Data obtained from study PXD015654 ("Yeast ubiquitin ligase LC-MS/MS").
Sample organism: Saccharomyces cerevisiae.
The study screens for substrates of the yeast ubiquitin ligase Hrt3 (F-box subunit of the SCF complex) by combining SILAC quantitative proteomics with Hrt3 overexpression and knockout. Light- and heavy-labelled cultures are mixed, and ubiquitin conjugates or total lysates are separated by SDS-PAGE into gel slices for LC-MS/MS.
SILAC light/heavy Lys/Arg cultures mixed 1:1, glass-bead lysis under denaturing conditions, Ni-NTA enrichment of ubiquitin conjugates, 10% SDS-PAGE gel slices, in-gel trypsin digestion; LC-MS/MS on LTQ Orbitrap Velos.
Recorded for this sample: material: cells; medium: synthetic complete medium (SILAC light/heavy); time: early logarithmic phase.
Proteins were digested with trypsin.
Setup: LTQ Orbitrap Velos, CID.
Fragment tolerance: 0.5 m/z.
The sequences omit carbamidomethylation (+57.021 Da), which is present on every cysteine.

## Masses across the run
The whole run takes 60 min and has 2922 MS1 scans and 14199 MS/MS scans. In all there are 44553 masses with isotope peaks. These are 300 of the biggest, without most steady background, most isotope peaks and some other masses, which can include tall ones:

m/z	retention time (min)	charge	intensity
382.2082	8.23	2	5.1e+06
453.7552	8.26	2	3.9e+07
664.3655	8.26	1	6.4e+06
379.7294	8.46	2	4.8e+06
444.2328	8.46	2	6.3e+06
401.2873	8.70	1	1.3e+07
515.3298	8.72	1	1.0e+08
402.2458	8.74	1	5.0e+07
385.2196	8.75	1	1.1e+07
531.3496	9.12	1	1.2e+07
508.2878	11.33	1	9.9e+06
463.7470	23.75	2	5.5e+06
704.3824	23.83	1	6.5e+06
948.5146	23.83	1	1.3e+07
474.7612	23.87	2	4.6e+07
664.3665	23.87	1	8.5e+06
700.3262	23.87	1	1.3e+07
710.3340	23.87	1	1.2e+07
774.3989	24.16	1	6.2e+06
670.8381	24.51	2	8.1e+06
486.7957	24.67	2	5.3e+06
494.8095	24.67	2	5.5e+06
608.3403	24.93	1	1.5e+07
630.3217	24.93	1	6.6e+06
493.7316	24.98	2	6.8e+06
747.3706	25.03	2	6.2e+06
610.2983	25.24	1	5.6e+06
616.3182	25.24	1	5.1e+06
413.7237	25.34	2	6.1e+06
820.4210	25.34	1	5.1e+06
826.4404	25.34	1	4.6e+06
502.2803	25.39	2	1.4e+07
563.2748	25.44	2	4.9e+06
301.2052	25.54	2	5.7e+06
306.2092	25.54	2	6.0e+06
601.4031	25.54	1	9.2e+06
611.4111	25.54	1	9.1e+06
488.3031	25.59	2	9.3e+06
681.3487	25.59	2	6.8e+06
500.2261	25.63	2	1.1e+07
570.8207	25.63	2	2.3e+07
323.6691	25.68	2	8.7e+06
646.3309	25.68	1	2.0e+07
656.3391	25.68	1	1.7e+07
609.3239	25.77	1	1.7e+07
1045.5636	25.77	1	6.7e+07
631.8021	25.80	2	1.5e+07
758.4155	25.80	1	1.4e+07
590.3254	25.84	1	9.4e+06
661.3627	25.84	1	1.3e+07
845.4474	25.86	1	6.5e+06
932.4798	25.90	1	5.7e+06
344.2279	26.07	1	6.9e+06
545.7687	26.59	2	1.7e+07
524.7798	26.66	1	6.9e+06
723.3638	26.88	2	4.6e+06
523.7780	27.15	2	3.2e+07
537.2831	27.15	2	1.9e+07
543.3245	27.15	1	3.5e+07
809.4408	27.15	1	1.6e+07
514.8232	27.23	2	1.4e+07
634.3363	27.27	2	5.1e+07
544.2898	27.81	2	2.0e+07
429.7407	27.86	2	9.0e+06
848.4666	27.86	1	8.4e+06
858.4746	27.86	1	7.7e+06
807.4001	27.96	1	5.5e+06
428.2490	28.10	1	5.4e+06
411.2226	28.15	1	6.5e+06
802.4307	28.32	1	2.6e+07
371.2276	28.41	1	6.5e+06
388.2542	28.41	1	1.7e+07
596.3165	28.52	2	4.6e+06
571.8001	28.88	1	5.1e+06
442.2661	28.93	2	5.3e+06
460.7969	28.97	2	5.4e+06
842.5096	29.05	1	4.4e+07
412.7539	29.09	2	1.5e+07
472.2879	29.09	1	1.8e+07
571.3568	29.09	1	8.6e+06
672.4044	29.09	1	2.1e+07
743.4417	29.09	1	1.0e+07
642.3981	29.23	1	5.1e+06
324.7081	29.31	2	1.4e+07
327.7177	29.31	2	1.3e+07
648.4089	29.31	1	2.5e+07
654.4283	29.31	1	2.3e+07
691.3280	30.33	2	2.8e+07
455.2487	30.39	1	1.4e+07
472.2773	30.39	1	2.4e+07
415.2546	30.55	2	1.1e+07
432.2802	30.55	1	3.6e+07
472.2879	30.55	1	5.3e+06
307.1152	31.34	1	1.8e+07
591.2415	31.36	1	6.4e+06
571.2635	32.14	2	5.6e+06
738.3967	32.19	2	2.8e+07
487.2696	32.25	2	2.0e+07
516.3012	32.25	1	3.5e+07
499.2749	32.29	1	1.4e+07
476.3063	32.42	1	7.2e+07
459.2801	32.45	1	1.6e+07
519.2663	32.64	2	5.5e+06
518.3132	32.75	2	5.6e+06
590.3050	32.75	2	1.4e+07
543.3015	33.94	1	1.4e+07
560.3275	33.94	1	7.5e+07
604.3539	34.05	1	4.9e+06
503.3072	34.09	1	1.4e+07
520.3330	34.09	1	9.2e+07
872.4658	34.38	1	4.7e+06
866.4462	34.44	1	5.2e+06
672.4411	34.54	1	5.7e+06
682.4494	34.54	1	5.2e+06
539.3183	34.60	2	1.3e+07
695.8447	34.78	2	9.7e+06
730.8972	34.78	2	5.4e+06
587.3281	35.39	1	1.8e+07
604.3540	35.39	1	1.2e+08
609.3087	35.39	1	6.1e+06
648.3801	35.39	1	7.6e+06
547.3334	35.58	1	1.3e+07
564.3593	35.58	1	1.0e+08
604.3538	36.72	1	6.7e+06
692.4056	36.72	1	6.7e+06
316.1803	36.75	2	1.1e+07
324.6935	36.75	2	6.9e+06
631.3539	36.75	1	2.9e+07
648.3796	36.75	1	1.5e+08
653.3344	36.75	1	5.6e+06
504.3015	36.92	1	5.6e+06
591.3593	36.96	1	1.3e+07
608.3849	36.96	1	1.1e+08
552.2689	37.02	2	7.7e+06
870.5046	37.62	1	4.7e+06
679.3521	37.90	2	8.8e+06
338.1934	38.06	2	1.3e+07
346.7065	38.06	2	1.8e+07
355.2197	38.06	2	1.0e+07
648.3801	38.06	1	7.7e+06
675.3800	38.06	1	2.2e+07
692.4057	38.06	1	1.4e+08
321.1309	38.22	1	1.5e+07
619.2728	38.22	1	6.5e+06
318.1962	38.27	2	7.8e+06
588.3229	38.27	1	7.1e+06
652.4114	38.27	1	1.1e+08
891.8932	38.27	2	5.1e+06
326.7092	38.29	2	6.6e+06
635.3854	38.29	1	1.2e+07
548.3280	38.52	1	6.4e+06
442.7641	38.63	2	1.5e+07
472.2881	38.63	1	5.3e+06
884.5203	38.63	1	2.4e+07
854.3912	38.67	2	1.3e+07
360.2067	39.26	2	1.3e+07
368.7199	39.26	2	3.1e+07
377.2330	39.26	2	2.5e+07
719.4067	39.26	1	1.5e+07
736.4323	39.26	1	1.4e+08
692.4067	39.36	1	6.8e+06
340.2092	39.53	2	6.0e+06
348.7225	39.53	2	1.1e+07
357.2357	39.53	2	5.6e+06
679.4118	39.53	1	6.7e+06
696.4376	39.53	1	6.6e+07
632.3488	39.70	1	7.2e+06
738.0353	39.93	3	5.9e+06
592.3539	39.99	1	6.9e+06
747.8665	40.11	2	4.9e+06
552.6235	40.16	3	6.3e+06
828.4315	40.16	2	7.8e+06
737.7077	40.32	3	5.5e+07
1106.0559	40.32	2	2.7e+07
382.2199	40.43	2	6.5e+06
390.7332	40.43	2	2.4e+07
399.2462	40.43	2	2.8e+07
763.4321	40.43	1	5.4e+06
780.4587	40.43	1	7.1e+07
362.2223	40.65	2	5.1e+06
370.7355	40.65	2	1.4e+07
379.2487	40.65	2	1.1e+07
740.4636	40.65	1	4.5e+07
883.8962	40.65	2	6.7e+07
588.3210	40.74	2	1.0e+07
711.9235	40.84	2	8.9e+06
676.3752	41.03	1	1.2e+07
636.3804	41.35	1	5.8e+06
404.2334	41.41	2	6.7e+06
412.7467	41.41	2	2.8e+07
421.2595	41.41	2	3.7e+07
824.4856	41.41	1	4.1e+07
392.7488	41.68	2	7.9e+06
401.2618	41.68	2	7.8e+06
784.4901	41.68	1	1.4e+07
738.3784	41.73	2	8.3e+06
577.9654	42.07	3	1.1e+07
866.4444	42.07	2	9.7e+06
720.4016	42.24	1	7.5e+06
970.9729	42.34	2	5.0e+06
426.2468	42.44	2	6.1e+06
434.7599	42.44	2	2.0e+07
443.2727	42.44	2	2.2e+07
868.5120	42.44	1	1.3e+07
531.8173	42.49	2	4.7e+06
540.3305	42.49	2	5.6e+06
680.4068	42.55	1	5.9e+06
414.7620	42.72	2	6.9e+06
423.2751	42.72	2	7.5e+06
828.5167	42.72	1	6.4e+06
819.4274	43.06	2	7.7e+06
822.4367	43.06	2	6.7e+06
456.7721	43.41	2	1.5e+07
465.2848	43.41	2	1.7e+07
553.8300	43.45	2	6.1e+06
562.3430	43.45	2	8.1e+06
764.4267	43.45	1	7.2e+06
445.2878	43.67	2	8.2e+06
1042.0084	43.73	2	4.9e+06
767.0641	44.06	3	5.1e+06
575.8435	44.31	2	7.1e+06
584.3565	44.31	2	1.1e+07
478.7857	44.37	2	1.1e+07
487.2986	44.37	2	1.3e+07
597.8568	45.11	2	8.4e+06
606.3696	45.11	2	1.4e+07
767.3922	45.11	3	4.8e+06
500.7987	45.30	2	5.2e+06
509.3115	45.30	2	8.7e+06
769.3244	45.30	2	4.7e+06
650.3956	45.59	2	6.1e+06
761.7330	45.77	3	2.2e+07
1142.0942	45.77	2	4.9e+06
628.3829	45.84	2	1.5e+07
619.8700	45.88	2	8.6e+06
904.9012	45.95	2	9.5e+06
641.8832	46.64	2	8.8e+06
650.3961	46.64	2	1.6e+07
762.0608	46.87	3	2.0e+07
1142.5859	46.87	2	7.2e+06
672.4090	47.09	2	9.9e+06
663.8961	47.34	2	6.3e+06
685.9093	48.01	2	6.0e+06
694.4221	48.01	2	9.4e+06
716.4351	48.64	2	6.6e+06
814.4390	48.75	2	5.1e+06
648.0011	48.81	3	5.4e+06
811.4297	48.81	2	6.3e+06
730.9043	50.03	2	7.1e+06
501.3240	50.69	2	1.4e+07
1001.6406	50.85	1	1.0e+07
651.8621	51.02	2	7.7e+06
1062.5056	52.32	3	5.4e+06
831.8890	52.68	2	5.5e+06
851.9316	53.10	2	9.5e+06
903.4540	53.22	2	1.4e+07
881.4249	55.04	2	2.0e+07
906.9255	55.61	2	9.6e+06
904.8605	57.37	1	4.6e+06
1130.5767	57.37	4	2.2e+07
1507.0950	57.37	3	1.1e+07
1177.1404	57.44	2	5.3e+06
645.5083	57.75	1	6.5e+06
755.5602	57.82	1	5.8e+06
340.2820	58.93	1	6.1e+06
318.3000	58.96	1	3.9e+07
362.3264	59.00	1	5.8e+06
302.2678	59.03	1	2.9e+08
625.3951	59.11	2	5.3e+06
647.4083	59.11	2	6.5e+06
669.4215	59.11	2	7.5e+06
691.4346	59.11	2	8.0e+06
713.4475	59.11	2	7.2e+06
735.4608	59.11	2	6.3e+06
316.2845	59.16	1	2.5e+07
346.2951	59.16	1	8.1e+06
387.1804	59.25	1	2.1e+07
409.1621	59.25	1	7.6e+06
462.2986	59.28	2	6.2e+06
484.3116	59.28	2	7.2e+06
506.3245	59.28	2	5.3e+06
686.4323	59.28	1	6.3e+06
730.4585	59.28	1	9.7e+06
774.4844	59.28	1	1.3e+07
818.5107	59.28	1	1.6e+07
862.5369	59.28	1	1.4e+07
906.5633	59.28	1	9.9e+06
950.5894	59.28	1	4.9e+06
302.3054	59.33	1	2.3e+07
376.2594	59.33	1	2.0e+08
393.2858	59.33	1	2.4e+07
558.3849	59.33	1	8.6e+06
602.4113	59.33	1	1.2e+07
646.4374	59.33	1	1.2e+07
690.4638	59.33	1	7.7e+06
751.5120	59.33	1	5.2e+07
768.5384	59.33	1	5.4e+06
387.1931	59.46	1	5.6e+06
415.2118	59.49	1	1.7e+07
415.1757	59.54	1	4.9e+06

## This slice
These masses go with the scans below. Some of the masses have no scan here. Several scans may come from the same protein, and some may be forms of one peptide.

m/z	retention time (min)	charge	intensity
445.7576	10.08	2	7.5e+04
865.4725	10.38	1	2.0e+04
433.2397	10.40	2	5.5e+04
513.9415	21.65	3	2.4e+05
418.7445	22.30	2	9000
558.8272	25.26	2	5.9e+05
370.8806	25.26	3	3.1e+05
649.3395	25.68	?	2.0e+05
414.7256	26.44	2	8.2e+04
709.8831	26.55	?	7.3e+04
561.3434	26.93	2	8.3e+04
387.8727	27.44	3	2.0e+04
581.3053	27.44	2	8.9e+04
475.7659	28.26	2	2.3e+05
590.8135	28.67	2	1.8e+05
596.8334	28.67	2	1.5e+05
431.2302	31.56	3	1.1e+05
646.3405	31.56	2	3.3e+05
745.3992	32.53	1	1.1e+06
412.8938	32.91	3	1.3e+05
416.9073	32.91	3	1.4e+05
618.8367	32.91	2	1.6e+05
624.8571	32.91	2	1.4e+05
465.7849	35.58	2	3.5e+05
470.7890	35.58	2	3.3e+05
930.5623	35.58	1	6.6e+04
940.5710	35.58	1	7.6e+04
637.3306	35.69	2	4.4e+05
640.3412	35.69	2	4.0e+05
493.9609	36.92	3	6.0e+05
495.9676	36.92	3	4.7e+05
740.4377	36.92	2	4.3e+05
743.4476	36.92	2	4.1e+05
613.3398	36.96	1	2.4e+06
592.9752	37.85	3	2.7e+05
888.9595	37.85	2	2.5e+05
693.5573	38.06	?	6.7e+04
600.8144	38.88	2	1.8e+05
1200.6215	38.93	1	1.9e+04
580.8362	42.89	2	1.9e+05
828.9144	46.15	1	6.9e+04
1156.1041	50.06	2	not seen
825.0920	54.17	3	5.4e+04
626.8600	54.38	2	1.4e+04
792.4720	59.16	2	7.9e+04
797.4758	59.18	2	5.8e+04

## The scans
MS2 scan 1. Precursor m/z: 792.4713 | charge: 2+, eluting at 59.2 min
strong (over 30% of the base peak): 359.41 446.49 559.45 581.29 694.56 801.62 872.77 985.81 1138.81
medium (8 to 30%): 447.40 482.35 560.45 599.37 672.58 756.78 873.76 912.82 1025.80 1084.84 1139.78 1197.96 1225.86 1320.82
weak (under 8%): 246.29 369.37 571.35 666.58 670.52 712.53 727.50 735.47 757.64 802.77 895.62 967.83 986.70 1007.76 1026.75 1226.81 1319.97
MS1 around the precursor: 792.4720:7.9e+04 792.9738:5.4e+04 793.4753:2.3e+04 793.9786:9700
Peptide: SVAELVIAEIISLAR
Certainty: firm
From: D-3-phosphoglycerate dehydrogenase 1 (SER3, P40054)
Interpreted peaks: 246.29 is y2; 359.41 is y3; 369.37 is b4-18; 446.49 is y4; 447.40 is y4 M+1; 482.35 is b5-18; 559.45 is y5; 560.45 is y5 M+1; 571.35 is a6; 599.37 is b6; 672.58 is y6; 694.56 is b7-18; 712.53 is b7; 801.62 is y7; 802.77 is y7 M+1; 872.77 is y8; 873.76 is y8 M+1; 895.62 is b9-17; 912.82 is b9; 967.83 is y9-18; 985.81 is y9; 986.70 is y9 M+1; 1007.76 is b10-18; 1025.80 is b10; 1026.75 is b10 M+1; 1084.84 is y10; 1138.81 is b11; 1139.78 is b11 M+1; 1197.96 is y11; 1225.86 is b12; 1226.81 is b12 M+1; 1320.82 is b13-18

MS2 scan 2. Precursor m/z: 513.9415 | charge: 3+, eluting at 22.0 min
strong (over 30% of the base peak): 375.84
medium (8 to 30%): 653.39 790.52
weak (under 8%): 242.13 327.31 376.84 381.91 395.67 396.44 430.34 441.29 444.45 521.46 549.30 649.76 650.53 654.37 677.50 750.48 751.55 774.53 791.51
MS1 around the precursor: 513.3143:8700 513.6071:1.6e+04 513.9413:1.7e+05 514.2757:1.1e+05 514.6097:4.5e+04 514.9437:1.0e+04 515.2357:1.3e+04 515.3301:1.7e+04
Peptide: WFFRLHYLTEK
Certainty: good
From: Ubiquitin carboxyl-terminal hydrolase 12 (UBP12, P39538)
Interpreted peaks: 327.31 is y5^2+; 375.84 is b5^2+; 444.45 is b6^2+; 653.39 is y5; 654.37 is y5 M+1; 750.48 is b5; 751.55 is b5 M+1; 790.52 is y6; 791.51 is y6 M+1

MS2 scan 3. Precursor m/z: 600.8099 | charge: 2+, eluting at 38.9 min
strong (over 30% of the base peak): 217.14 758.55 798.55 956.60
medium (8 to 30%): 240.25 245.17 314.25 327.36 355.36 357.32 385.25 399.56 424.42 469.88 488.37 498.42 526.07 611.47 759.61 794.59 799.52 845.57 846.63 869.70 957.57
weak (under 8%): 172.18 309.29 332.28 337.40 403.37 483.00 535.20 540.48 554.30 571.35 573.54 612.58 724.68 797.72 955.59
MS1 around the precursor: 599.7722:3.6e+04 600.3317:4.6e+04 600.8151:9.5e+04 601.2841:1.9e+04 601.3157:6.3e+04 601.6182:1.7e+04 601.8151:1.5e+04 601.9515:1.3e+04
Peptide: MLSAPQFAAMK(+6.02)
Certainty: good
From: D-3-phosphoglycerate dehydrogenase 1 (SER3, P40054) (or a close relative)
Interpreted peaks: 217.14 is a2; 245.17 is b2; 314.25 is b3-18; 332.28 is b3; 337.40 is y3-18; 355.36 is y3; 385.25 is b4-18; 403.37 is b4; 469.88 is y9-18^2+; 573.54 is y5; 611.47 is b6-17; 612.58 is b6-17 M+1; 758.55 is b7-17; 759.61 is b7-17 M+1; 798.55 is y7; 799.52 is y7 M+1; 869.70 is y8; 956.60 is y9; 957.57 is y9 M+1

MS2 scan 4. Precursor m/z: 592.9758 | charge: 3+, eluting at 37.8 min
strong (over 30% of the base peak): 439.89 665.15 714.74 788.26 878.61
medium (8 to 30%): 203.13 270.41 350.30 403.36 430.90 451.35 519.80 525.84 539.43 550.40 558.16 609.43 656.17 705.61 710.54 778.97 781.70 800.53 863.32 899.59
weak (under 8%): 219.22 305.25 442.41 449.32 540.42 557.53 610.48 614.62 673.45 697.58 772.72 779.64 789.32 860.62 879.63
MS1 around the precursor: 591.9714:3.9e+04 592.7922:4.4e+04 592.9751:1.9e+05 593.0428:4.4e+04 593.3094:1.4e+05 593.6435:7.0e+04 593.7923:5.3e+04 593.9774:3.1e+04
Peptide: SDFVTLHVPATPETEK(+6.02)
Certainty: firm
From: D-3-phosphoglycerate dehydrogenase 1 (SER3, P40054) (or a close relative)
Interpreted peaks: 203.13 is b2; 305.25 is y5^2+; 350.30 is b3; 430.90 is y8-18^2+; 439.89 is y8^2+; 449.32 is b4; 550.40 is b5; 558.16 is y10^2+; 609.43 is y5; 610.48 is y5 M+1; 614.62 is y11^2+; 656.17 is y12-18^2+; 665.15 is y12^2+; 705.61 is y13-18^2+; 710.54 is y6; 714.74 is y13^2+; 788.26 is y14^2+; 800.53 is b7; 860.62 is y8-18; 878.61 is y8; 879.63 is y8 M+1; 899.59 is b8

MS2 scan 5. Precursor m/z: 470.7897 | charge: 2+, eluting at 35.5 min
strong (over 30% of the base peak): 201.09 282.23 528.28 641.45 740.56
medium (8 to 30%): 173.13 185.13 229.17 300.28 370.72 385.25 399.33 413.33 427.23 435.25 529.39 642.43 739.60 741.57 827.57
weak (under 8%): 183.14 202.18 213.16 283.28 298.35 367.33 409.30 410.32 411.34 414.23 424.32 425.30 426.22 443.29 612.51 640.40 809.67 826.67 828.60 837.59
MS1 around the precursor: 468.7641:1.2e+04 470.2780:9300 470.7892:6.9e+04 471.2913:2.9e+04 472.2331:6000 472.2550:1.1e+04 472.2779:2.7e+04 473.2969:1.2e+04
Peptide: ISVIETIR(+10.01)
Certainty: firm
From: 26S proteasome regulatory subunit RPN5 (RPN5, Q12250)
Interpreted peaks: 173.13 is a2; 183.14 is b2-18; 185.13 is y1; 201.09 is b2; 282.23 is b3-18; 298.35 is y2; 300.28 is b3; 370.72 is y6^2+; 399.33 is y3; 413.33 is b4; 414.23 is b4 M+1; 528.28 is y4; 529.39 is y4 M+1; 641.45 is y5; 642.43 is y5 M+1; 740.56 is y6; 741.57 is y6 M+1; 809.67 is y7-18; 827.57 is y7; 828.60 is y7 M+1

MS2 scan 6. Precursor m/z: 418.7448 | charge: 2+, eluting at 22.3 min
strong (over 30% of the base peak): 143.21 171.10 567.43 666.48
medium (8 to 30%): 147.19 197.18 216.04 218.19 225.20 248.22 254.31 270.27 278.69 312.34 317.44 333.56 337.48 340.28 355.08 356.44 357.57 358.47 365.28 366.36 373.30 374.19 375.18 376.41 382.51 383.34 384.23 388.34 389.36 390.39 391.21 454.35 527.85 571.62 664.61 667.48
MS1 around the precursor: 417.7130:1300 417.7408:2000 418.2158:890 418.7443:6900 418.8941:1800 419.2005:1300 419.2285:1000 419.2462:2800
Peptide: AVVIEDGK(+6.02)
Certainty: tentative
From: Uncharacterized protein YCR102C (YCR102C, P25608) (or a close relative), if the peptide is right
Interpreted peaks: 143.21 is a2; 171.10 is b2; 270.27 is b3; 365.28 is b4-18; 383.34 is b4; 454.35 is y4; 567.43 is y5; 666.48 is y6; 667.48 is y6 M+1

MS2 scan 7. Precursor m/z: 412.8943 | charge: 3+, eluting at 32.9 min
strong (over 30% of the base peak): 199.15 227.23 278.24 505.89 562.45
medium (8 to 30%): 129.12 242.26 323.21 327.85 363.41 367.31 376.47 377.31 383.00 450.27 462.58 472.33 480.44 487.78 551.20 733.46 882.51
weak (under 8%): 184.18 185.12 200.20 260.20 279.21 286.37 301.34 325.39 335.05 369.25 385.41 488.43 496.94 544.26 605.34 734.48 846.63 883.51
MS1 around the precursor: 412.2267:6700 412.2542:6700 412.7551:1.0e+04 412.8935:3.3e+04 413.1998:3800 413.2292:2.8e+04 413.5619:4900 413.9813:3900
Peptide: ILKPFSTGDMK
Certainty: firm
From: D-3-phosphoglycerate dehydrogenase 1 (SER3, P40054)
Interpreted peaks: 129.12 is y1-18; 199.15 is a2; 227.23 is b2; 260.20 is y2-18; 278.24 is y2; 385.41 is b7-18^2+; 450.27 is y4; 480.44 is b9^2+; 496.94 is y9-18^2+; 505.89 is y9^2+; 551.20 is y5; 562.45 is y10^2+; 882.51 is y8; 883.51 is y8 M+1

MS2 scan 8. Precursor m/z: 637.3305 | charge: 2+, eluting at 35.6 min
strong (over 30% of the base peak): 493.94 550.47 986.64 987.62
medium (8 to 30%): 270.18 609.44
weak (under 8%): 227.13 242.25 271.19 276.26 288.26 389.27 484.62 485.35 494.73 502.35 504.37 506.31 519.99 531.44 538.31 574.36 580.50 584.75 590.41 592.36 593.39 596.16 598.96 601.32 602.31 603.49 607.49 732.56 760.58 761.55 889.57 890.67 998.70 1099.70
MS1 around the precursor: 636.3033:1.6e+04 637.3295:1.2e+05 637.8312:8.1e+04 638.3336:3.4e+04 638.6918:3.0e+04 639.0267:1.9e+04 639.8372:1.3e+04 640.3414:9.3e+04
Peptide: SSLPEEELIEK
Certainty: firm
From: D-3-phosphoglycerate dehydrogenase 1 (SER3, P40054)
Interpreted peaks: 270.18 is b3-18; 276.26 is y2; 389.27 is y3; 485.35 is y4-17; 493.94 is y8^2+; 502.35 is y4; 550.47 is y9^2+; 760.58 is y6; 761.55 is y6 M+1; 889.57 is y7; 890.67 is y7 M+1; 986.64 is y8; 987.62 is y8 M+1

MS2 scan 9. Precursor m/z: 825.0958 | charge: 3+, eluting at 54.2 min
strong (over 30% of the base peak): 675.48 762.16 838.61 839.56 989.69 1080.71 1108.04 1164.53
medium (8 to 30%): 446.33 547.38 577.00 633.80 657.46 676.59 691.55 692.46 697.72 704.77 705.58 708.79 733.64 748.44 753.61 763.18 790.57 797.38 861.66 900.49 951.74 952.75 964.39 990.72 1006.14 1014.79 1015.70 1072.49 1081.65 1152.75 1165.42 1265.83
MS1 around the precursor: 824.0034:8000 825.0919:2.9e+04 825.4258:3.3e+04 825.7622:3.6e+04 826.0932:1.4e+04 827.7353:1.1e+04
Peptide: REYLEVAQYLQEIYQTDAIK
Certainty: firm
From: 26S proteasome regulatory subunit RPN5 (RPN5, Q12250)
Interpreted peaks: 446.33 is y4; 547.38 is y5; 577.00 is b9^2+; 633.80 is b10^2+; 657.46 is y6-18; 675.48 is y6; 676.59 is y6 M+1; 691.55 is b5; 697.72 is b11^2+; 762.16 is b12^2+; 790.57 is b6; 838.61 is y7; 839.56 is y7 M+1; 861.66 is b7; 951.74 is y8; 952.75 is y8 M+1; 964.39 is b15^2+; 989.69 is b8; 990.72 is b8 M+1; 1014.79 is b16^2+; 1072.49 is b17^2+; 1080.71 is y9; 1081.65 is y9 M+1; 1108.04 is b18^2+; 1152.75 is b9; 1164.53 is b19^2+; 1265.83 is b10

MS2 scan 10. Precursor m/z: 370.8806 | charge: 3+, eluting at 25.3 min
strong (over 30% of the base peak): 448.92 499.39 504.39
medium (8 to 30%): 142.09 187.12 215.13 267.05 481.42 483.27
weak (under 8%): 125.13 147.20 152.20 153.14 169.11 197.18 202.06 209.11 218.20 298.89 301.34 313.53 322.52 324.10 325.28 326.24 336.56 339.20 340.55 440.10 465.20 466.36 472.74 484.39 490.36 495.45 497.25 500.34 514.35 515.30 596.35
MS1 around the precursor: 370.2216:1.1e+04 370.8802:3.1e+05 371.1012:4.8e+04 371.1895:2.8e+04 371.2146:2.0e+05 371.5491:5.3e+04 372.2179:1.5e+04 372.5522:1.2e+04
Peptide: LTSNVLQHAK
Certainty: firm
From: D-3-phosphoglycerate dehydrogenase 1 (SER3, P40054)
Interpreted peaks: 147.20 is y1; 187.12 is a2; 197.18 is b2-18; 215.13 is b2; 218.20 is y2; 448.92 is y8^2+; 483.27 is y4; 484.39 is y4 M+1; 499.39 is y9^2+; 515.30 is b5; 596.35 is y5

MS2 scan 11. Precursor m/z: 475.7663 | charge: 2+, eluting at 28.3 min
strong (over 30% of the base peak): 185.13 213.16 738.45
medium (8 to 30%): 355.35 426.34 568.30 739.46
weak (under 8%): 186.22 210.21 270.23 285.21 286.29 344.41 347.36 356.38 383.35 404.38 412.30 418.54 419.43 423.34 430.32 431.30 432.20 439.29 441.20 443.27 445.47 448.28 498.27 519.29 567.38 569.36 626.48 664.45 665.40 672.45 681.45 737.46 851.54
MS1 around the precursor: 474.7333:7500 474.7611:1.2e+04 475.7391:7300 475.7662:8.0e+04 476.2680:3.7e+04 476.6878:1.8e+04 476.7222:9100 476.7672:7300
Peptide: VLGIDGGEGK(+6.02)
Certainty: firm
From: Alcohol dehydrogenase 1 (ADH1, P00330)
Interpreted peaks: 185.13 is a2; 210.21 is y2; 213.16 is b2; 270.23 is b3; 355.35 is a4; 383.35 is b4; 426.34 is y9^2+; 498.27 is b5; 568.30 is y6; 569.36 is y6 M+1; 664.45 is y7-17; 681.45 is y7; 738.45 is y8; 739.46 is y8 M+1; 851.54 is y9

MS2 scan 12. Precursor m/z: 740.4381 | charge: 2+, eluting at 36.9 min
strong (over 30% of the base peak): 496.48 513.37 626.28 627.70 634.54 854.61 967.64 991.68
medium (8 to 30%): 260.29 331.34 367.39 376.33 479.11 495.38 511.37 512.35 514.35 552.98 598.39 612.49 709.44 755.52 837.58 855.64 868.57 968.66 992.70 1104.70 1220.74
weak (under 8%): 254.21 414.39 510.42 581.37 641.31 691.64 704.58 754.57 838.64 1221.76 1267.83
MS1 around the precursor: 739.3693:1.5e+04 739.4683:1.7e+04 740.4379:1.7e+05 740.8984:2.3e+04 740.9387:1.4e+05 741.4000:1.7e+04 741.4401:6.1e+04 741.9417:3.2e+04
Peptide: VLYIHQNVPGVLK
Certainty: firm
From: D-3-phosphoglycerate dehydrogenase 1 (SER3, P40054)
Interpreted peaks: 260.29 is y2; 376.33 is b3; 495.38 is y5-18; 496.48 is y9^2+; 513.37 is y5; 514.35 is y5 M+1; 552.98 is y10^2+; 598.39 is a5; 612.49 is y6; 626.28 is b5; 634.54 is y11^2+; 709.44 is y7-17; 754.57 is b6; 837.58 is y8-17; 838.64 is y8-17 M+1; 854.61 is y8; 855.64 is y8 M+1; 868.57 is b7; 967.64 is b8; 968.66 is b8 M+1; 991.68 is y9; 992.70 is y9 M+1; 1104.70 is y10; 1220.74 is b11; 1221.76 is b11 M+1; 1267.83 is y11

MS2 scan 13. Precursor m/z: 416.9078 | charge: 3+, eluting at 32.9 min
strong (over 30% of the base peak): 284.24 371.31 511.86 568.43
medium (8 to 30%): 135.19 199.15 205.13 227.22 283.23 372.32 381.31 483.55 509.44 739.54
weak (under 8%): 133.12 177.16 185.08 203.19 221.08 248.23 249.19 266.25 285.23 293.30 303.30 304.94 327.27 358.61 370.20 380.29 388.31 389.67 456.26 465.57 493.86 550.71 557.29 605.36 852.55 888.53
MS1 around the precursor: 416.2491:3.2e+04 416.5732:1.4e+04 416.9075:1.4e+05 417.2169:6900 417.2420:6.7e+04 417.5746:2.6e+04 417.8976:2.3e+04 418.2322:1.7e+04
Relative to scan 7, this peptide measures about 12.04 Da heavier. The peaks in common include that scan's b2. Shifted by that mass, divided by the ion's charge: that scan's y9^2+ to 511.86, y10^2+ to 568.43.
Peptide: ILK(+6.02)PFSTGDMK(+6.02)
Certainty: firm
From: D-3-phosphoglycerate dehydrogenase 1 (SER3, P40054)
Interpreted peaks: 135.19 is y1-18; 199.15 is a2; 227.22 is b2; 266.25 is y2-18; 284.24 is y2; 303.30 is b5^2+; 381.31 is y3-18; 456.26 is y4; 483.55 is b9^2+; 511.86 is y9^2+; 557.29 is y5; 568.43 is y10^2+; 605.36 is b5; 888.53 is y8

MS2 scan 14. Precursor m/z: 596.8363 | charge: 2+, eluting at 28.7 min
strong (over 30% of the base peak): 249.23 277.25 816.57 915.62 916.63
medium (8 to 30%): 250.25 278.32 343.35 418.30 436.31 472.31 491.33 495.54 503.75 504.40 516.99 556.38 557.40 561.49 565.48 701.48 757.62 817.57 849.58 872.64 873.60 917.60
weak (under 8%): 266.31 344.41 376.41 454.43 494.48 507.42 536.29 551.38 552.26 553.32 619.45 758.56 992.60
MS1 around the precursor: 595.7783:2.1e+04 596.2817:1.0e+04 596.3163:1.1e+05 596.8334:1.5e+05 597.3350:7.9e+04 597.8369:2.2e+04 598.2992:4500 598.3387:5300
Peptide: ADK(+6.02)DYSQILK(+6.02)
Certainty: firm
From: 26S proteasome regulatory subunit RPN5 (RPN5, Q12250)
Interpreted peaks: 249.23 is y2-17; 266.31 is y2; 418.30 is b4-18; 436.31 is b4; 507.42 is y4; 561.49 is y9^2+; 757.62 is y6; 758.56 is y6 M+1; 872.64 is y7; 873.60 is y7 M+1

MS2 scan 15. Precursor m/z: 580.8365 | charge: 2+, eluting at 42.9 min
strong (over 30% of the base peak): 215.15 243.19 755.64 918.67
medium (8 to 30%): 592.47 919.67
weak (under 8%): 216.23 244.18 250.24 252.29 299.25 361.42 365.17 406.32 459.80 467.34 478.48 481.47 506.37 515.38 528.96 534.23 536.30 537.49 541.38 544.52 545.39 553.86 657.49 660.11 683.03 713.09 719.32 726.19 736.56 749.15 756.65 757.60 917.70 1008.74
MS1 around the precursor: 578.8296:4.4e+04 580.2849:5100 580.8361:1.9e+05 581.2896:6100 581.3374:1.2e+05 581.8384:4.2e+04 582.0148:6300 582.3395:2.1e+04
Peptide: LEYYNLLVK(+6.02)
Certainty: firm
From: 26S proteasome regulatory subunit RPN5 (RPN5, Q12250)
Interpreted peaks: 215.15 is a2; 243.19 is b2; 252.29 is y2; 365.17 is y3; 406.32 is b3; 459.80 is y7^2+; 478.48 is y4; 592.47 is y5; 755.64 is y6; 756.65 is y6 M+1; 918.67 is y7; 919.67 is y7 M+1; 1008.74 is b8

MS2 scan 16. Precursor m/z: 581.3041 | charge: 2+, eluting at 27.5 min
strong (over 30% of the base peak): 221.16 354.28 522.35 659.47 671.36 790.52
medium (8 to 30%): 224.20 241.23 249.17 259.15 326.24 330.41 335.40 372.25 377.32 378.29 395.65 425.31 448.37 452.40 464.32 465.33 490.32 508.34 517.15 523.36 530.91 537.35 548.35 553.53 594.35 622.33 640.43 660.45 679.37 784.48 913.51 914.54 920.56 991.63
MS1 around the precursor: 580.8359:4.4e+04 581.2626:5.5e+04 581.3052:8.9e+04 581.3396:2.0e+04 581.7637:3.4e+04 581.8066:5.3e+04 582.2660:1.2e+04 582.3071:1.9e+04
Peptide: EEIMHGLQAK(+6.02)
Certainty: firm
From: 26S proteasome regulatory subunit RPN5 (RPN5, Q12250)
Interpreted peaks: 224.20 is y2; 241.23 is b2-18; 259.15 is b2; 330.41 is y6^2+; 354.28 is b3-18; 372.25 is b3; 448.37 is y4-17; 452.40 is y8^2+; 517.15 is y9^2+; 522.35 is y5; 523.36 is y5 M+1; 622.33 is b5-18; 640.43 is b5; 659.47 is y6; 660.45 is y6 M+1; 679.37 is b6-18; 790.52 is y7; 920.56 is b8-18; 991.63 is b9-18

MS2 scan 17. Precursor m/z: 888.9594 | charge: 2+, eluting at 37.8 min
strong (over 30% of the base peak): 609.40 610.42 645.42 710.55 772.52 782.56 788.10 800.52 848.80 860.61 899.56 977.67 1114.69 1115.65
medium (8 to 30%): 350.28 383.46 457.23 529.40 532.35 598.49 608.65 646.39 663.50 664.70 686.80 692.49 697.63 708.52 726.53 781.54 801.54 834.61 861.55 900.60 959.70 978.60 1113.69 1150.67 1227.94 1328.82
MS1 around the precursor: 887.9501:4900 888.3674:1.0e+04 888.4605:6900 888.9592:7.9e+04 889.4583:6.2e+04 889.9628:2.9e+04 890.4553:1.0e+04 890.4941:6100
Same neutral mass as scan 4, in a different charge state and at about the same time. Recurring here: scan 4's b3, b7, b8, y5, y6 and y14^2+.
Peptide: SDFVTLHVPATPETEK(+6.02)
Certainty: firm
From: D-3-phosphoglycerate dehydrogenase 1 (SER3, P40054) (or a close relative)
Interpreted peaks: 350.28 is b3; 383.46 is y3; 532.35 is b5-18; 609.40 is y5; 610.42 is y5 M+1; 645.42 is b6-18; 646.39 is b6-18 M+1; 663.50 is b6; 692.49 is y6-18; 710.55 is y6; 772.52 is a7; 781.54 is y7; 782.56 is b7-18; 788.10 is y14^2+; 800.52 is b7; 801.54 is b7 M+1; 899.56 is b8; 900.60 is b8 M+1; 959.70 is y9-18; 977.67 is y9; 1114.69 is y10; 1115.65 is y10 M+1; 1150.67 is b11-18; 1227.94 is y11; 1328.82 is y12

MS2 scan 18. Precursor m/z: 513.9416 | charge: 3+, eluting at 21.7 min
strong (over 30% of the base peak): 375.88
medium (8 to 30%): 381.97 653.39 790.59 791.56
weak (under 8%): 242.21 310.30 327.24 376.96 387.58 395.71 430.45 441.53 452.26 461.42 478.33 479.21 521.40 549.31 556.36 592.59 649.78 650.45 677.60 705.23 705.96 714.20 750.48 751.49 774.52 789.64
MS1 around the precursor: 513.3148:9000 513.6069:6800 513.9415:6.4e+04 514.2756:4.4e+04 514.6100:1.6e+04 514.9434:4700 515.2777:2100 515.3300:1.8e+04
The same precursor as scan 2 and at about the same time. The peaks in common include scan 2's b5, b5^2+, y5, y5^2+ and y6.
Peptide: WFFRLHYLTEK
Certainty: firm
From: Ubiquitin carboxyl-terminal hydrolase 12 (UBP12, P39538)
Interpreted peaks: 327.24 is y5^2+; 375.88 is b5^2+; 653.39 is y5; 750.48 is b5; 751.49 is b5 M+1; 790.59 is y6; 791.56 is y6 M+1

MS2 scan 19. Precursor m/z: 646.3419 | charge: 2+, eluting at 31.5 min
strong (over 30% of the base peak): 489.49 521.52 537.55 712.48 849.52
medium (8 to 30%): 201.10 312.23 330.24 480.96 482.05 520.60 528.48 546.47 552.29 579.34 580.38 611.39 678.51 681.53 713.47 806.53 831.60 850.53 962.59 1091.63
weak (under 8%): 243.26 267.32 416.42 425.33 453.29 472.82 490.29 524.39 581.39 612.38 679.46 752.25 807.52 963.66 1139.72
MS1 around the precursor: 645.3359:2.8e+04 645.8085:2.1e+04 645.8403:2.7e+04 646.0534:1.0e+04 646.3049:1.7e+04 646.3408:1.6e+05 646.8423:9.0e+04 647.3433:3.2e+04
Peptide: SIELHTGTWNK(+6.02)
Certainty: firm
From: D-3-phosphoglycerate dehydrogenase 1 (SER3, P40054) (or a close relative)
Interpreted peaks: 201.10 is b2; 267.32 is y2; 312.23 is b3-18; 330.24 is b3; 416.42 is y7-18^2+; 453.29 is y3; 472.82 is y8-18^2+; 482.05 is y8^2+; 537.55 is y9-18^2+; 546.47 is y9^2+; 580.38 is b5; 581.39 is b5 M+1; 611.39 is y5; 612.38 is y5 M+1; 681.53 is b6; 712.48 is y6; 713.47 is y6 M+1; 849.52 is y7; 850.53 is y7 M+1; 962.59 is y8; 963.66 is y8 M+1; 1091.63 is y9; 1139.72 is b10

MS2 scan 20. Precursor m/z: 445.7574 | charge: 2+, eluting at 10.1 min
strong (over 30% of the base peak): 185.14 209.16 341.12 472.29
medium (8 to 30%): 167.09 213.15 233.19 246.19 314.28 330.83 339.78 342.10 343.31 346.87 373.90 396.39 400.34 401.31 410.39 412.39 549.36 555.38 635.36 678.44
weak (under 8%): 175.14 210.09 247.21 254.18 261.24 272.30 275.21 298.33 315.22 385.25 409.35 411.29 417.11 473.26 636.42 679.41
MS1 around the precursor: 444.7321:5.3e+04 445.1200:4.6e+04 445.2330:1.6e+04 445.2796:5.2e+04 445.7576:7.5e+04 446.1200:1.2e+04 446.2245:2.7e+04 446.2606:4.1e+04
Peptide: VIEHNLR(+10.01)
Certainty: firm
From: 26S proteasome regulatory subunit RPN5 (RPN5, Q12250)
Interpreted peaks: 167.09 is y1-18; 185.14 is y1 or a2; 213.15 is b2; 275.21 is y4^2+; 298.33 is y2; 314.28 is a3; 339.78 is y5^2+; 396.39 is y6^2+; 412.39 is y3; 549.36 is y4; 678.44 is y5; 679.41 is y5 M+1

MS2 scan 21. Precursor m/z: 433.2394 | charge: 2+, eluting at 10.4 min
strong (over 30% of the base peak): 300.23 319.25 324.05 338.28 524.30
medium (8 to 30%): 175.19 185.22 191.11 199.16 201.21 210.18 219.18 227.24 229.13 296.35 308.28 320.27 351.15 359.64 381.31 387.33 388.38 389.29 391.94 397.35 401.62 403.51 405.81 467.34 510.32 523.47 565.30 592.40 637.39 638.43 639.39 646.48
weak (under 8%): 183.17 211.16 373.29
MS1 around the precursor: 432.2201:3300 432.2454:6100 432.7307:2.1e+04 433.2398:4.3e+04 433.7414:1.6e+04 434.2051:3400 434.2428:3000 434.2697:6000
Peptide: EVLGEQGK(+6.02)
Certainty: firm
From: Pyruvate kinase 1 (CDC19, P00549)
Interpreted peaks: 201.21 is a2; 210.18 is y2; 229.13 is b2; 319.25 is y6^2+; 338.28 is y3; 381.31 is b4-18; 467.34 is y4; 510.32 is b5-18; 524.30 is y5; 637.39 is y6; 638.43 is y6 M+1

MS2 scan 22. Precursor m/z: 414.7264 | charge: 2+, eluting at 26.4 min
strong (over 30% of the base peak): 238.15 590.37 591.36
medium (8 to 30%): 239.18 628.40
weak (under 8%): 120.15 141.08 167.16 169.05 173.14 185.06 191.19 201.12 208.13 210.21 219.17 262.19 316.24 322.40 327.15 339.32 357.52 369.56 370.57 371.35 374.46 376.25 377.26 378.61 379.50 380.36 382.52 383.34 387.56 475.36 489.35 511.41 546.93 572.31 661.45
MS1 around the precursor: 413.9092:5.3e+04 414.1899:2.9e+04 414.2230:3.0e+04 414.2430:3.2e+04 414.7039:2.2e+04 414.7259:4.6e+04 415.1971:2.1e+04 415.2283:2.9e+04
Peptide: SLDLNTR(+10.01)
Certainty: tentative
From: 26S proteasome regulatory subunit RPN5 (RPN5, Q12250), if the peptide is right
Interpreted peaks: 167.16 is y1-18; 173.14 is a2; 201.12 is b2; 628.40 is y5

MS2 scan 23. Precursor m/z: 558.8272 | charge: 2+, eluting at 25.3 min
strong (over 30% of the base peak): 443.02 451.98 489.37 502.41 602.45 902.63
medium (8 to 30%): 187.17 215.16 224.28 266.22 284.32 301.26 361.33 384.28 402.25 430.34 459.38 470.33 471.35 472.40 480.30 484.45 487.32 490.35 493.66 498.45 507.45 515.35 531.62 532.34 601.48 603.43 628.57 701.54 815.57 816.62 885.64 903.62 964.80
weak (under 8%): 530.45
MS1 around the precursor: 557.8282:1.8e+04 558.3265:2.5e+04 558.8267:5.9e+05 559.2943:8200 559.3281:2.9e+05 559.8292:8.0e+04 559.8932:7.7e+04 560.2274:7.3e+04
Compared with scan 10, the neutral mass is about 6.02 Da heavier. Shared peaks include that scan's b2 and b5. Shifted by that mass, divided by the ion's charge: that scan's y2 to 224.28, y4 to 489.37, y5 to 602.45, y8^2+ to 451.98, y9^2+ to 502.41.
Peptide: LTSNVLQHAK(+6.02)
Certainty: firm
From: D-3-phosphoglycerate dehydrogenase 1 (SER3, P40054)
Interpreted peaks: 187.17 is a2; 215.16 is b2; 224.28 is y2; 284.32 is b3-18; 361.33 is y3; 443.02 is y8-18^2+; 451.98 is y8^2+; 471.35 is y4-18; 489.37 is y4; 490.35 is y4 M+1; 502.41 is y9^2+; 515.35 is b5; 602.45 is y5; 603.43 is y5 M+1; 628.57 is b6; 701.54 is y6; 815.57 is y7; 816.62 is y7 M+1; 902.63 is y8; 903.62 is y8 M+1

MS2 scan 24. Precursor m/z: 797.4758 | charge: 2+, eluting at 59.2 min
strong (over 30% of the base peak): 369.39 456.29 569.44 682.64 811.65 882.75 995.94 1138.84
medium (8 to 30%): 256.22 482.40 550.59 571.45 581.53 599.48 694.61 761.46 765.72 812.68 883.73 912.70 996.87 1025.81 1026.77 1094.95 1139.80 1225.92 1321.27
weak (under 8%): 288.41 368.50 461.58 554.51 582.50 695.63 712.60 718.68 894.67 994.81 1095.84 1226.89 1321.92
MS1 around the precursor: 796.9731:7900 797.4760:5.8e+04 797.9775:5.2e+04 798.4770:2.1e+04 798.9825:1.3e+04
Relative to scan 1, the neutral mass is about 10.01 Da heavier. The peaks in common include that scan's b6, b7, b9, b10, b11 and b12. Moved by the same mass: scan 1's y2 to 256.22, y3 to 369.39, y4 to 456.29, y5 to 569.44, y6 to 682.64.
Peptide: SVAELVIAEIISLAR(+10.01)
Certainty: firm
From: D-3-phosphoglycerate dehydrogenase 1 (SER3, P40054)
Interpreted peaks: 256.22 is y2; 369.39 is y3; 456.29 is y4; 482.40 is b5-18; 569.44 is y5; 571.45 is a6; 581.53 is b6-18; 599.48 is b6; 682.64 is y6; 694.61 is b7-18; 695.63 is b7-18 M+1; 712.60 is b7; 765.72 is b8-18; 811.65 is y7; 812.68 is y7 M+1; 882.75 is y8; 883.73 is y8 M+1; 894.67 is b9-18; 912.70 is b9; 995.94 is y9; 996.87 is y9 M+1; 1025.81 is b10; 1094.95 is y10; 1095.84 is y10 M+1; 1138.84 is b11; 1139.80 is b11 M+1; 1225.92 is b12; 1226.89 is b12 M+1; 1321.92 is b13-17

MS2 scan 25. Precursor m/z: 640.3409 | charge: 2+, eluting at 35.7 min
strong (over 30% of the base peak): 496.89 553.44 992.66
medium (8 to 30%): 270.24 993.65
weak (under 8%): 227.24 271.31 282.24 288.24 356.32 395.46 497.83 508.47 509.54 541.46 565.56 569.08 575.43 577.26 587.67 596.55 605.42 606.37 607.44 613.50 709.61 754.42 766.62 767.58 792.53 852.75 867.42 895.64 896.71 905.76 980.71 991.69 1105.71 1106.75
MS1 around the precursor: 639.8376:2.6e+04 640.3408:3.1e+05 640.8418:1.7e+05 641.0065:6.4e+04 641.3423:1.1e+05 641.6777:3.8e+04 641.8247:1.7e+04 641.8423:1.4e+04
Against scan 8, this peptide measures about 6.02 Da heavier. Shifted by that mass: scan 8's y2 to 282.24, y3 to 395.46, y4 to 508.47, y6 to 766.62, y7 to 895.64.
Peptide: SSLPEEELIEK(+6.02)
Certainty: firm
From: D-3-phosphoglycerate dehydrogenase 1 (SER3, P40054)
Interpreted peaks: 270.24 is b3-18; 282.24 is y2; 395.46 is y3; 496.89 is y8^2+; 508.47 is y4; 509.54 is y4 M+1; 553.44 is y9^2+; 766.62 is y6; 767.58 is y6 M+1; 895.64 is y7; 896.71 is y7 M+1; 992.66 is y8; 993.65 is y8 M+1

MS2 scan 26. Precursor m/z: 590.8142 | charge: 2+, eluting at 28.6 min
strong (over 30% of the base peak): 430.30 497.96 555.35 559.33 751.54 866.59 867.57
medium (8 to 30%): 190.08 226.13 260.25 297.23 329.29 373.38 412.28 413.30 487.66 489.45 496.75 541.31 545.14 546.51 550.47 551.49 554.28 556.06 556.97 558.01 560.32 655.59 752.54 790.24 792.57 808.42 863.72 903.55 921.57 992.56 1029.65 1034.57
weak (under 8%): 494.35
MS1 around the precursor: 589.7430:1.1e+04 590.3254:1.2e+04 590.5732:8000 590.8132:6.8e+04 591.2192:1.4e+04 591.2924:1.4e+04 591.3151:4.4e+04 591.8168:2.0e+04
Peptide: ADKDYSQILK
Certainty: firm
From: 26S proteasome regulatory subunit RPN5 (RPN5, Q12250)
Interpreted peaks: 260.25 is y2; 297.23 is b3-18; 373.38 is y3; 412.28 is b4-18; 430.30 is b4; 497.96 is y8^2+; 546.51 is y9-18^2+; 555.35 is y9^2+; 751.54 is y6; 752.54 is y6 M+1; 808.42 is b7; 866.59 is y7; 867.57 is y7 M+1; 903.55 is b8-18; 921.57 is b8; 1034.57 is b9

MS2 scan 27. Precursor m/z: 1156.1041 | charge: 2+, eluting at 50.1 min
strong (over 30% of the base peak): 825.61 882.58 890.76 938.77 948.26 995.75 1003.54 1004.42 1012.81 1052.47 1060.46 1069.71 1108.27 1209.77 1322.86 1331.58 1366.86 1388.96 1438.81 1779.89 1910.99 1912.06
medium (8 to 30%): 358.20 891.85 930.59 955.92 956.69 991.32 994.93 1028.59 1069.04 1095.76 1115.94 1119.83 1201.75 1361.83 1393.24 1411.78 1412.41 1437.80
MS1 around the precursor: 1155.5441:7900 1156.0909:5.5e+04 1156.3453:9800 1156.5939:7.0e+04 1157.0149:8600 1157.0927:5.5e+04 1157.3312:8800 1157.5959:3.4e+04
Peptide: no confident match

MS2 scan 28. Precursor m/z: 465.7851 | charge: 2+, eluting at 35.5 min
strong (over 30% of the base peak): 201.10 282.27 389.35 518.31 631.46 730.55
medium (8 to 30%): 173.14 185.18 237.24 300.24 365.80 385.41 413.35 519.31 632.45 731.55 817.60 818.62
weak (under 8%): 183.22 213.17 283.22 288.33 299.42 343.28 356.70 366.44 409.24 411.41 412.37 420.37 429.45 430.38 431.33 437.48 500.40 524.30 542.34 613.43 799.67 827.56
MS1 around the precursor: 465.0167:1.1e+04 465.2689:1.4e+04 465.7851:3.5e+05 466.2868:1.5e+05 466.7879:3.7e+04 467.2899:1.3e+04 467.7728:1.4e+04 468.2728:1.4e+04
Compared with scan 5, this peptide measures about 10.01 Da lighter. Recurring here: scan 5's b2, b3 and b4. Shifted by that mass: scan 5's y2 to 288.33, y3 to 389.35, y4 to 518.31, y5 to 631.46, y6 to 730.55.
Peptide: ISVIETIR
Certainty: firm
From: 26S proteasome regulatory subunit RPN5 (RPN5, Q12250)
Interpreted peaks: 173.14 is a2; 183.22 is b2-18; 201.10 is b2; 282.27 is b3-18; 288.33 is y2; 300.24 is b3; 365.80 is y6^2+; 385.41 is a4; 389.35 is y3; 409.24 is y7^2+; 413.35 is b4; 500.40 is y4-18; 518.31 is y4; 519.31 is y4 M+1; 524.30 is b5-18; 542.34 is b5; 613.43 is y5-18; 631.46 is y5; 632.45 is y5 M+1; 730.55 is y6; 731.55 is y6 M+1; 799.67 is y7-18; 817.60 is y7; 818.62 is y7 M+1

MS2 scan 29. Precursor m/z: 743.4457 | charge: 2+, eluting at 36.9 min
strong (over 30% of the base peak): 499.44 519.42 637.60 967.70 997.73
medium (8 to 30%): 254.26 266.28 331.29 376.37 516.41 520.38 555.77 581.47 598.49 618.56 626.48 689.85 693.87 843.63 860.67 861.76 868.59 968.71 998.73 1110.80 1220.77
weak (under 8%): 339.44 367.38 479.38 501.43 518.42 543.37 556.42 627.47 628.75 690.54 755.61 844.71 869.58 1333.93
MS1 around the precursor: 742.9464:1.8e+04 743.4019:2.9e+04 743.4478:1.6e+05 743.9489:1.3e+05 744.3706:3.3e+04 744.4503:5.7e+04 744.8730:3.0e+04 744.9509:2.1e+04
Relative to scan 12, the neutral mass is about 6.02 Da heavier. Recurring here: scan 12's b3, b5, b7, b8 and b11. Shifted by that mass: that scan's y2 to 266.28, y5 to 519.42, y6 to 618.56, y8 to 860.67, y9 to 997.73.
Peptide: VLYIHQNVPGVLK(+6.02)
Certainty: firm
From: D-3-phosphoglycerate dehydrogenase 1 (SER3, P40054)
Interpreted peaks: 266.28 is y2; 376.37 is b3; 499.44 is y9^2+; 501.43 is y5-18; 519.42 is y5; 520.38 is y5 M+1; 598.49 is a5; 618.56 is y6; 626.48 is b5; 627.47 is b5 M+1; 637.60 is y11^2+; 843.63 is y8-17; 844.71 is y8-17 M+1; 860.67 is y8; 861.76 is y8 M+1; 868.59 is b7; 869.58 is b7 M+1; 967.70 is b8; 968.71 is b8 M+1; 997.73 is y9; 998.73 is y9 M+1; 1110.80 is y10; 1220.77 is b11; 1333.93 is b12

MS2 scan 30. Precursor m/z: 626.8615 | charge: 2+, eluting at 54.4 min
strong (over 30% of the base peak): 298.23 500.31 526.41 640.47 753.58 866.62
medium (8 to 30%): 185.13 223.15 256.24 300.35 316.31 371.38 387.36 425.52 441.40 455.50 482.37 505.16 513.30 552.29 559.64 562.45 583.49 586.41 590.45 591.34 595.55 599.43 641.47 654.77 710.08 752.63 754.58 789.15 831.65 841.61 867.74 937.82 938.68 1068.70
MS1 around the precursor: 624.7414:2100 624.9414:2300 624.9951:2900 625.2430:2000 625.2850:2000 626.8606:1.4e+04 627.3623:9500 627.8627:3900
Peptide: DSLALINDLLR(+10.01)
Certainty: firm
From: 26S proteasome regulatory subunit RPN6 (RPN6, Q12377)
Interpreted peaks: 185.13 is y1 or b2-18; 298.23 is y2; 316.31 is b3; 387.36 is b4; 482.37 is b5-18; 500.31 is b5; 526.41 is y4; 595.55 is b6-18; 640.47 is y5; 641.47 is y5 M+1; 753.58 is y6; 754.58 is y6 M+1; 866.62 is y7; 867.74 is y7 M+1; 937.82 is y8; 938.68 is y8 M+1; 1068.70 is b10

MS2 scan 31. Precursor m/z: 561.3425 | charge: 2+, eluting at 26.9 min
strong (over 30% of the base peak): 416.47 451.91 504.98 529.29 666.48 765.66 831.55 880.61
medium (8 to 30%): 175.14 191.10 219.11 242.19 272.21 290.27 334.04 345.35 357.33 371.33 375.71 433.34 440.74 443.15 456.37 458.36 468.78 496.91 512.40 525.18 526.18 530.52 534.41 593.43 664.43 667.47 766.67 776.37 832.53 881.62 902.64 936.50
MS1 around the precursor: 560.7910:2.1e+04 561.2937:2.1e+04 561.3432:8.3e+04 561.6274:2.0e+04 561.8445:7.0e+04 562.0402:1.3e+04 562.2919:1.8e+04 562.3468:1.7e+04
Peptide: IKDVHAIGIR
Certainty: firm
From: D-3-phosphoglycerate dehydrogenase 1 (SER3, P40054) (or a close relative)
Interpreted peaks: 175.14 is y1; 242.19 is b2; 334.04 is y6^2+; 345.35 is y3; 357.33 is b3; 440.74 is y8^2+; 456.37 is b4; 458.36 is y4; 504.98 is y9^2+; 512.40 is y5-17; 529.29 is y5; 593.43 is b5; 664.43 is b6; 666.48 is y6; 667.47 is y6 M+1; 765.66 is y7; 766.67 is y7 M+1; 880.61 is y8; 881.62 is y8 M+1

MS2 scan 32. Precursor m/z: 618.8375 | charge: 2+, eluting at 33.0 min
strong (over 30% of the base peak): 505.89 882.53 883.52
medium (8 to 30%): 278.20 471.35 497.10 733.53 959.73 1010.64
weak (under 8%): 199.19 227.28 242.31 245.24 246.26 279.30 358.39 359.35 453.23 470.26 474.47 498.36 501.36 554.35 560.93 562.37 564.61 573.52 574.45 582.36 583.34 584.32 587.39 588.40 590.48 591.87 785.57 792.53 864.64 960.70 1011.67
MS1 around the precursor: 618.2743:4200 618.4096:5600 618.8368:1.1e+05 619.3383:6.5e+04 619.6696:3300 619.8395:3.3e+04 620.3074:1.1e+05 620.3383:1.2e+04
Same neutral mass as scan 7, at another charge and at about the same time. Shared peaks include scan 7's b2, y2, y8, y9^2+ and y10^2+.
Peptide: ILKPFSTGDMK
Certainty: firm
From: D-3-phosphoglycerate dehydrogenase 1 (SER3, P40054)
Interpreted peaks: 199.19 is a2; 227.28 is b2; 278.20 is y2; 471.35 is b9-18^2+; 497.10 is y9-18^2+; 505.89 is y9^2+; 562.37 is y10^2+; 582.36 is b5-17; 785.57 is y7; 864.64 is y8-18; 882.53 is y8; 883.52 is y8 M+1; 959.73 is b9; 960.70 is b9 M+1; 1010.64 is y9; 1011.67 is y9 M+1

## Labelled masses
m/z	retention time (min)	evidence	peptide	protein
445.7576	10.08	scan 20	VIEHNLR(+10.01)	RPN5
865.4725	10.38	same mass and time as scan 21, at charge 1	EVLGEQGK(+6.02)	CDC19
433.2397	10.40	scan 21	EVLGEQGK(+6.02)	CDC19
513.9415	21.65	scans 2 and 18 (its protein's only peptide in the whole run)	WFFRLHYLTEK	UBP12 (rests on one peptide)
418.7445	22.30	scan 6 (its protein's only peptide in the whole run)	AVVIEDGK(+6.02) (only a guess)	YCR102C (or a close relative), if the peptide is right (rests on one peptide)
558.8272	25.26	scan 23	LTSNVLQHAK(+6.02)	SER3
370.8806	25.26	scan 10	LTSNVLQHAK	SER3
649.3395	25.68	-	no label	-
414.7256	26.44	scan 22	SLDLNTR(+10.01) (uncertain)	RPN5, if the peptide is right
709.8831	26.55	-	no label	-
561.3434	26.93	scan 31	IKDVHAIGIR	SER3 (or a close relative)
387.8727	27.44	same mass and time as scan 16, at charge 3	EEIMHGLQAK(+6.02)	RPN5
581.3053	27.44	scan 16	EEIMHGLQAK(+6.02)	RPN5
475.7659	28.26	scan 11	VLGIDGGEGK(+6.02)	ADH1
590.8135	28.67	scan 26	ADKDYSQILK	RPN5
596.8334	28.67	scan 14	ADK(+6.02)DYSQILK(+6.02)	RPN5
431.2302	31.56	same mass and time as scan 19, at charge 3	SIELHTGTWNK(+6.02)	SER3 (or a close relative)
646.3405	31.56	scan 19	SIELHTGTWNK(+6.02)	SER3 (or a close relative)
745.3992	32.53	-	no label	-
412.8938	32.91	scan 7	ILKPFSTGDMK	SER3
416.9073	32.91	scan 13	ILK(+6.02)PFSTGDMK(+6.02)	SER3
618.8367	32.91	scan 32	ILKPFSTGDMK	SER3
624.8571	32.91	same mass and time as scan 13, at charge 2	ILK(+6.02)PFSTGDMK(+6.02)	SER3
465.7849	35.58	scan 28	ISVIETIR	RPN5
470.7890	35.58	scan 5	ISVIETIR(+10.01)	RPN5
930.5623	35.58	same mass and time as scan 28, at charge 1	ISVIETIR	RPN5
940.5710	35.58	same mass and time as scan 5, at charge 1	ISVIETIR(+10.01)	RPN5
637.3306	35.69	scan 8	SSLPEEELIEK	SER3
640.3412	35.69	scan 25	SSLPEEELIEK(+6.02)	SER3
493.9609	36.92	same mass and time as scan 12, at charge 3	VLYIHQNVPGVLK	SER3
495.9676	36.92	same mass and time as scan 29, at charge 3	VLYIHQNVPGVLK(+6.02)	SER3
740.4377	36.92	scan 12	VLYIHQNVPGVLK	SER3
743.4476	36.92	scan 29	VLYIHQNVPGVLK(+6.02)	SER3
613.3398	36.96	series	likely a PEG-type polymer or detergent, one of a series 44.026 Da apart in neutral mass	-
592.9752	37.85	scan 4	SDFVTLHVPATPETEK(+6.02)	SER3 (or a close relative)
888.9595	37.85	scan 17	SDFVTLHVPATPETEK(+6.02)	SER3 (or a close relative)
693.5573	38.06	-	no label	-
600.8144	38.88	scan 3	MLSAPQFAAMK(+6.02)	SER3 (or a close relative)
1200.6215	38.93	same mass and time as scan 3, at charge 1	MLSAPQFAAMK(+6.02)	SER3 (or a close relative)
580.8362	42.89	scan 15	LEYYNLLVK(+6.02)	RPN5
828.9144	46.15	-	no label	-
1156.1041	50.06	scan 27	no label	-
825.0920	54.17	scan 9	REYLEVAQYLQEIYQTDAIK	RPN5
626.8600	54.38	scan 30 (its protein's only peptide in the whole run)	DSLALINDLLR(+10.01)	RPN6 (rests on one peptide)
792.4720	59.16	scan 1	SVAELVIAEIISLAR	SER3
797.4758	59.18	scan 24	SVAELVIAEIISLAR(+10.01)	SER3

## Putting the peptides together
- Scans 1, 3, 4, 7, 8, 10, 12, 13, 17, 19, 23, 24, 25, 29, 31 and 32: 9 peptides of D-3-phosphoglycerate dehydrogenase 1 (SER3, P40054). These scans cover residues 50-60, 87-107, 112-121, 158-172, 178-188, 251-277 and 400-412 of its 469 residues. 4 of the peptides could also come from a close relative.
- Scans 5, 9, 14, 15, 16, 20, 26 and 28: 6 peptides of 26S proteasome regulatory subunit RPN5 (RPN5, Q12250). These scans cover residues 9-18, 116-123, 218-226, 232-251, 345-351 and 436-445 of its 445 residues. Scan 22 may belong here too.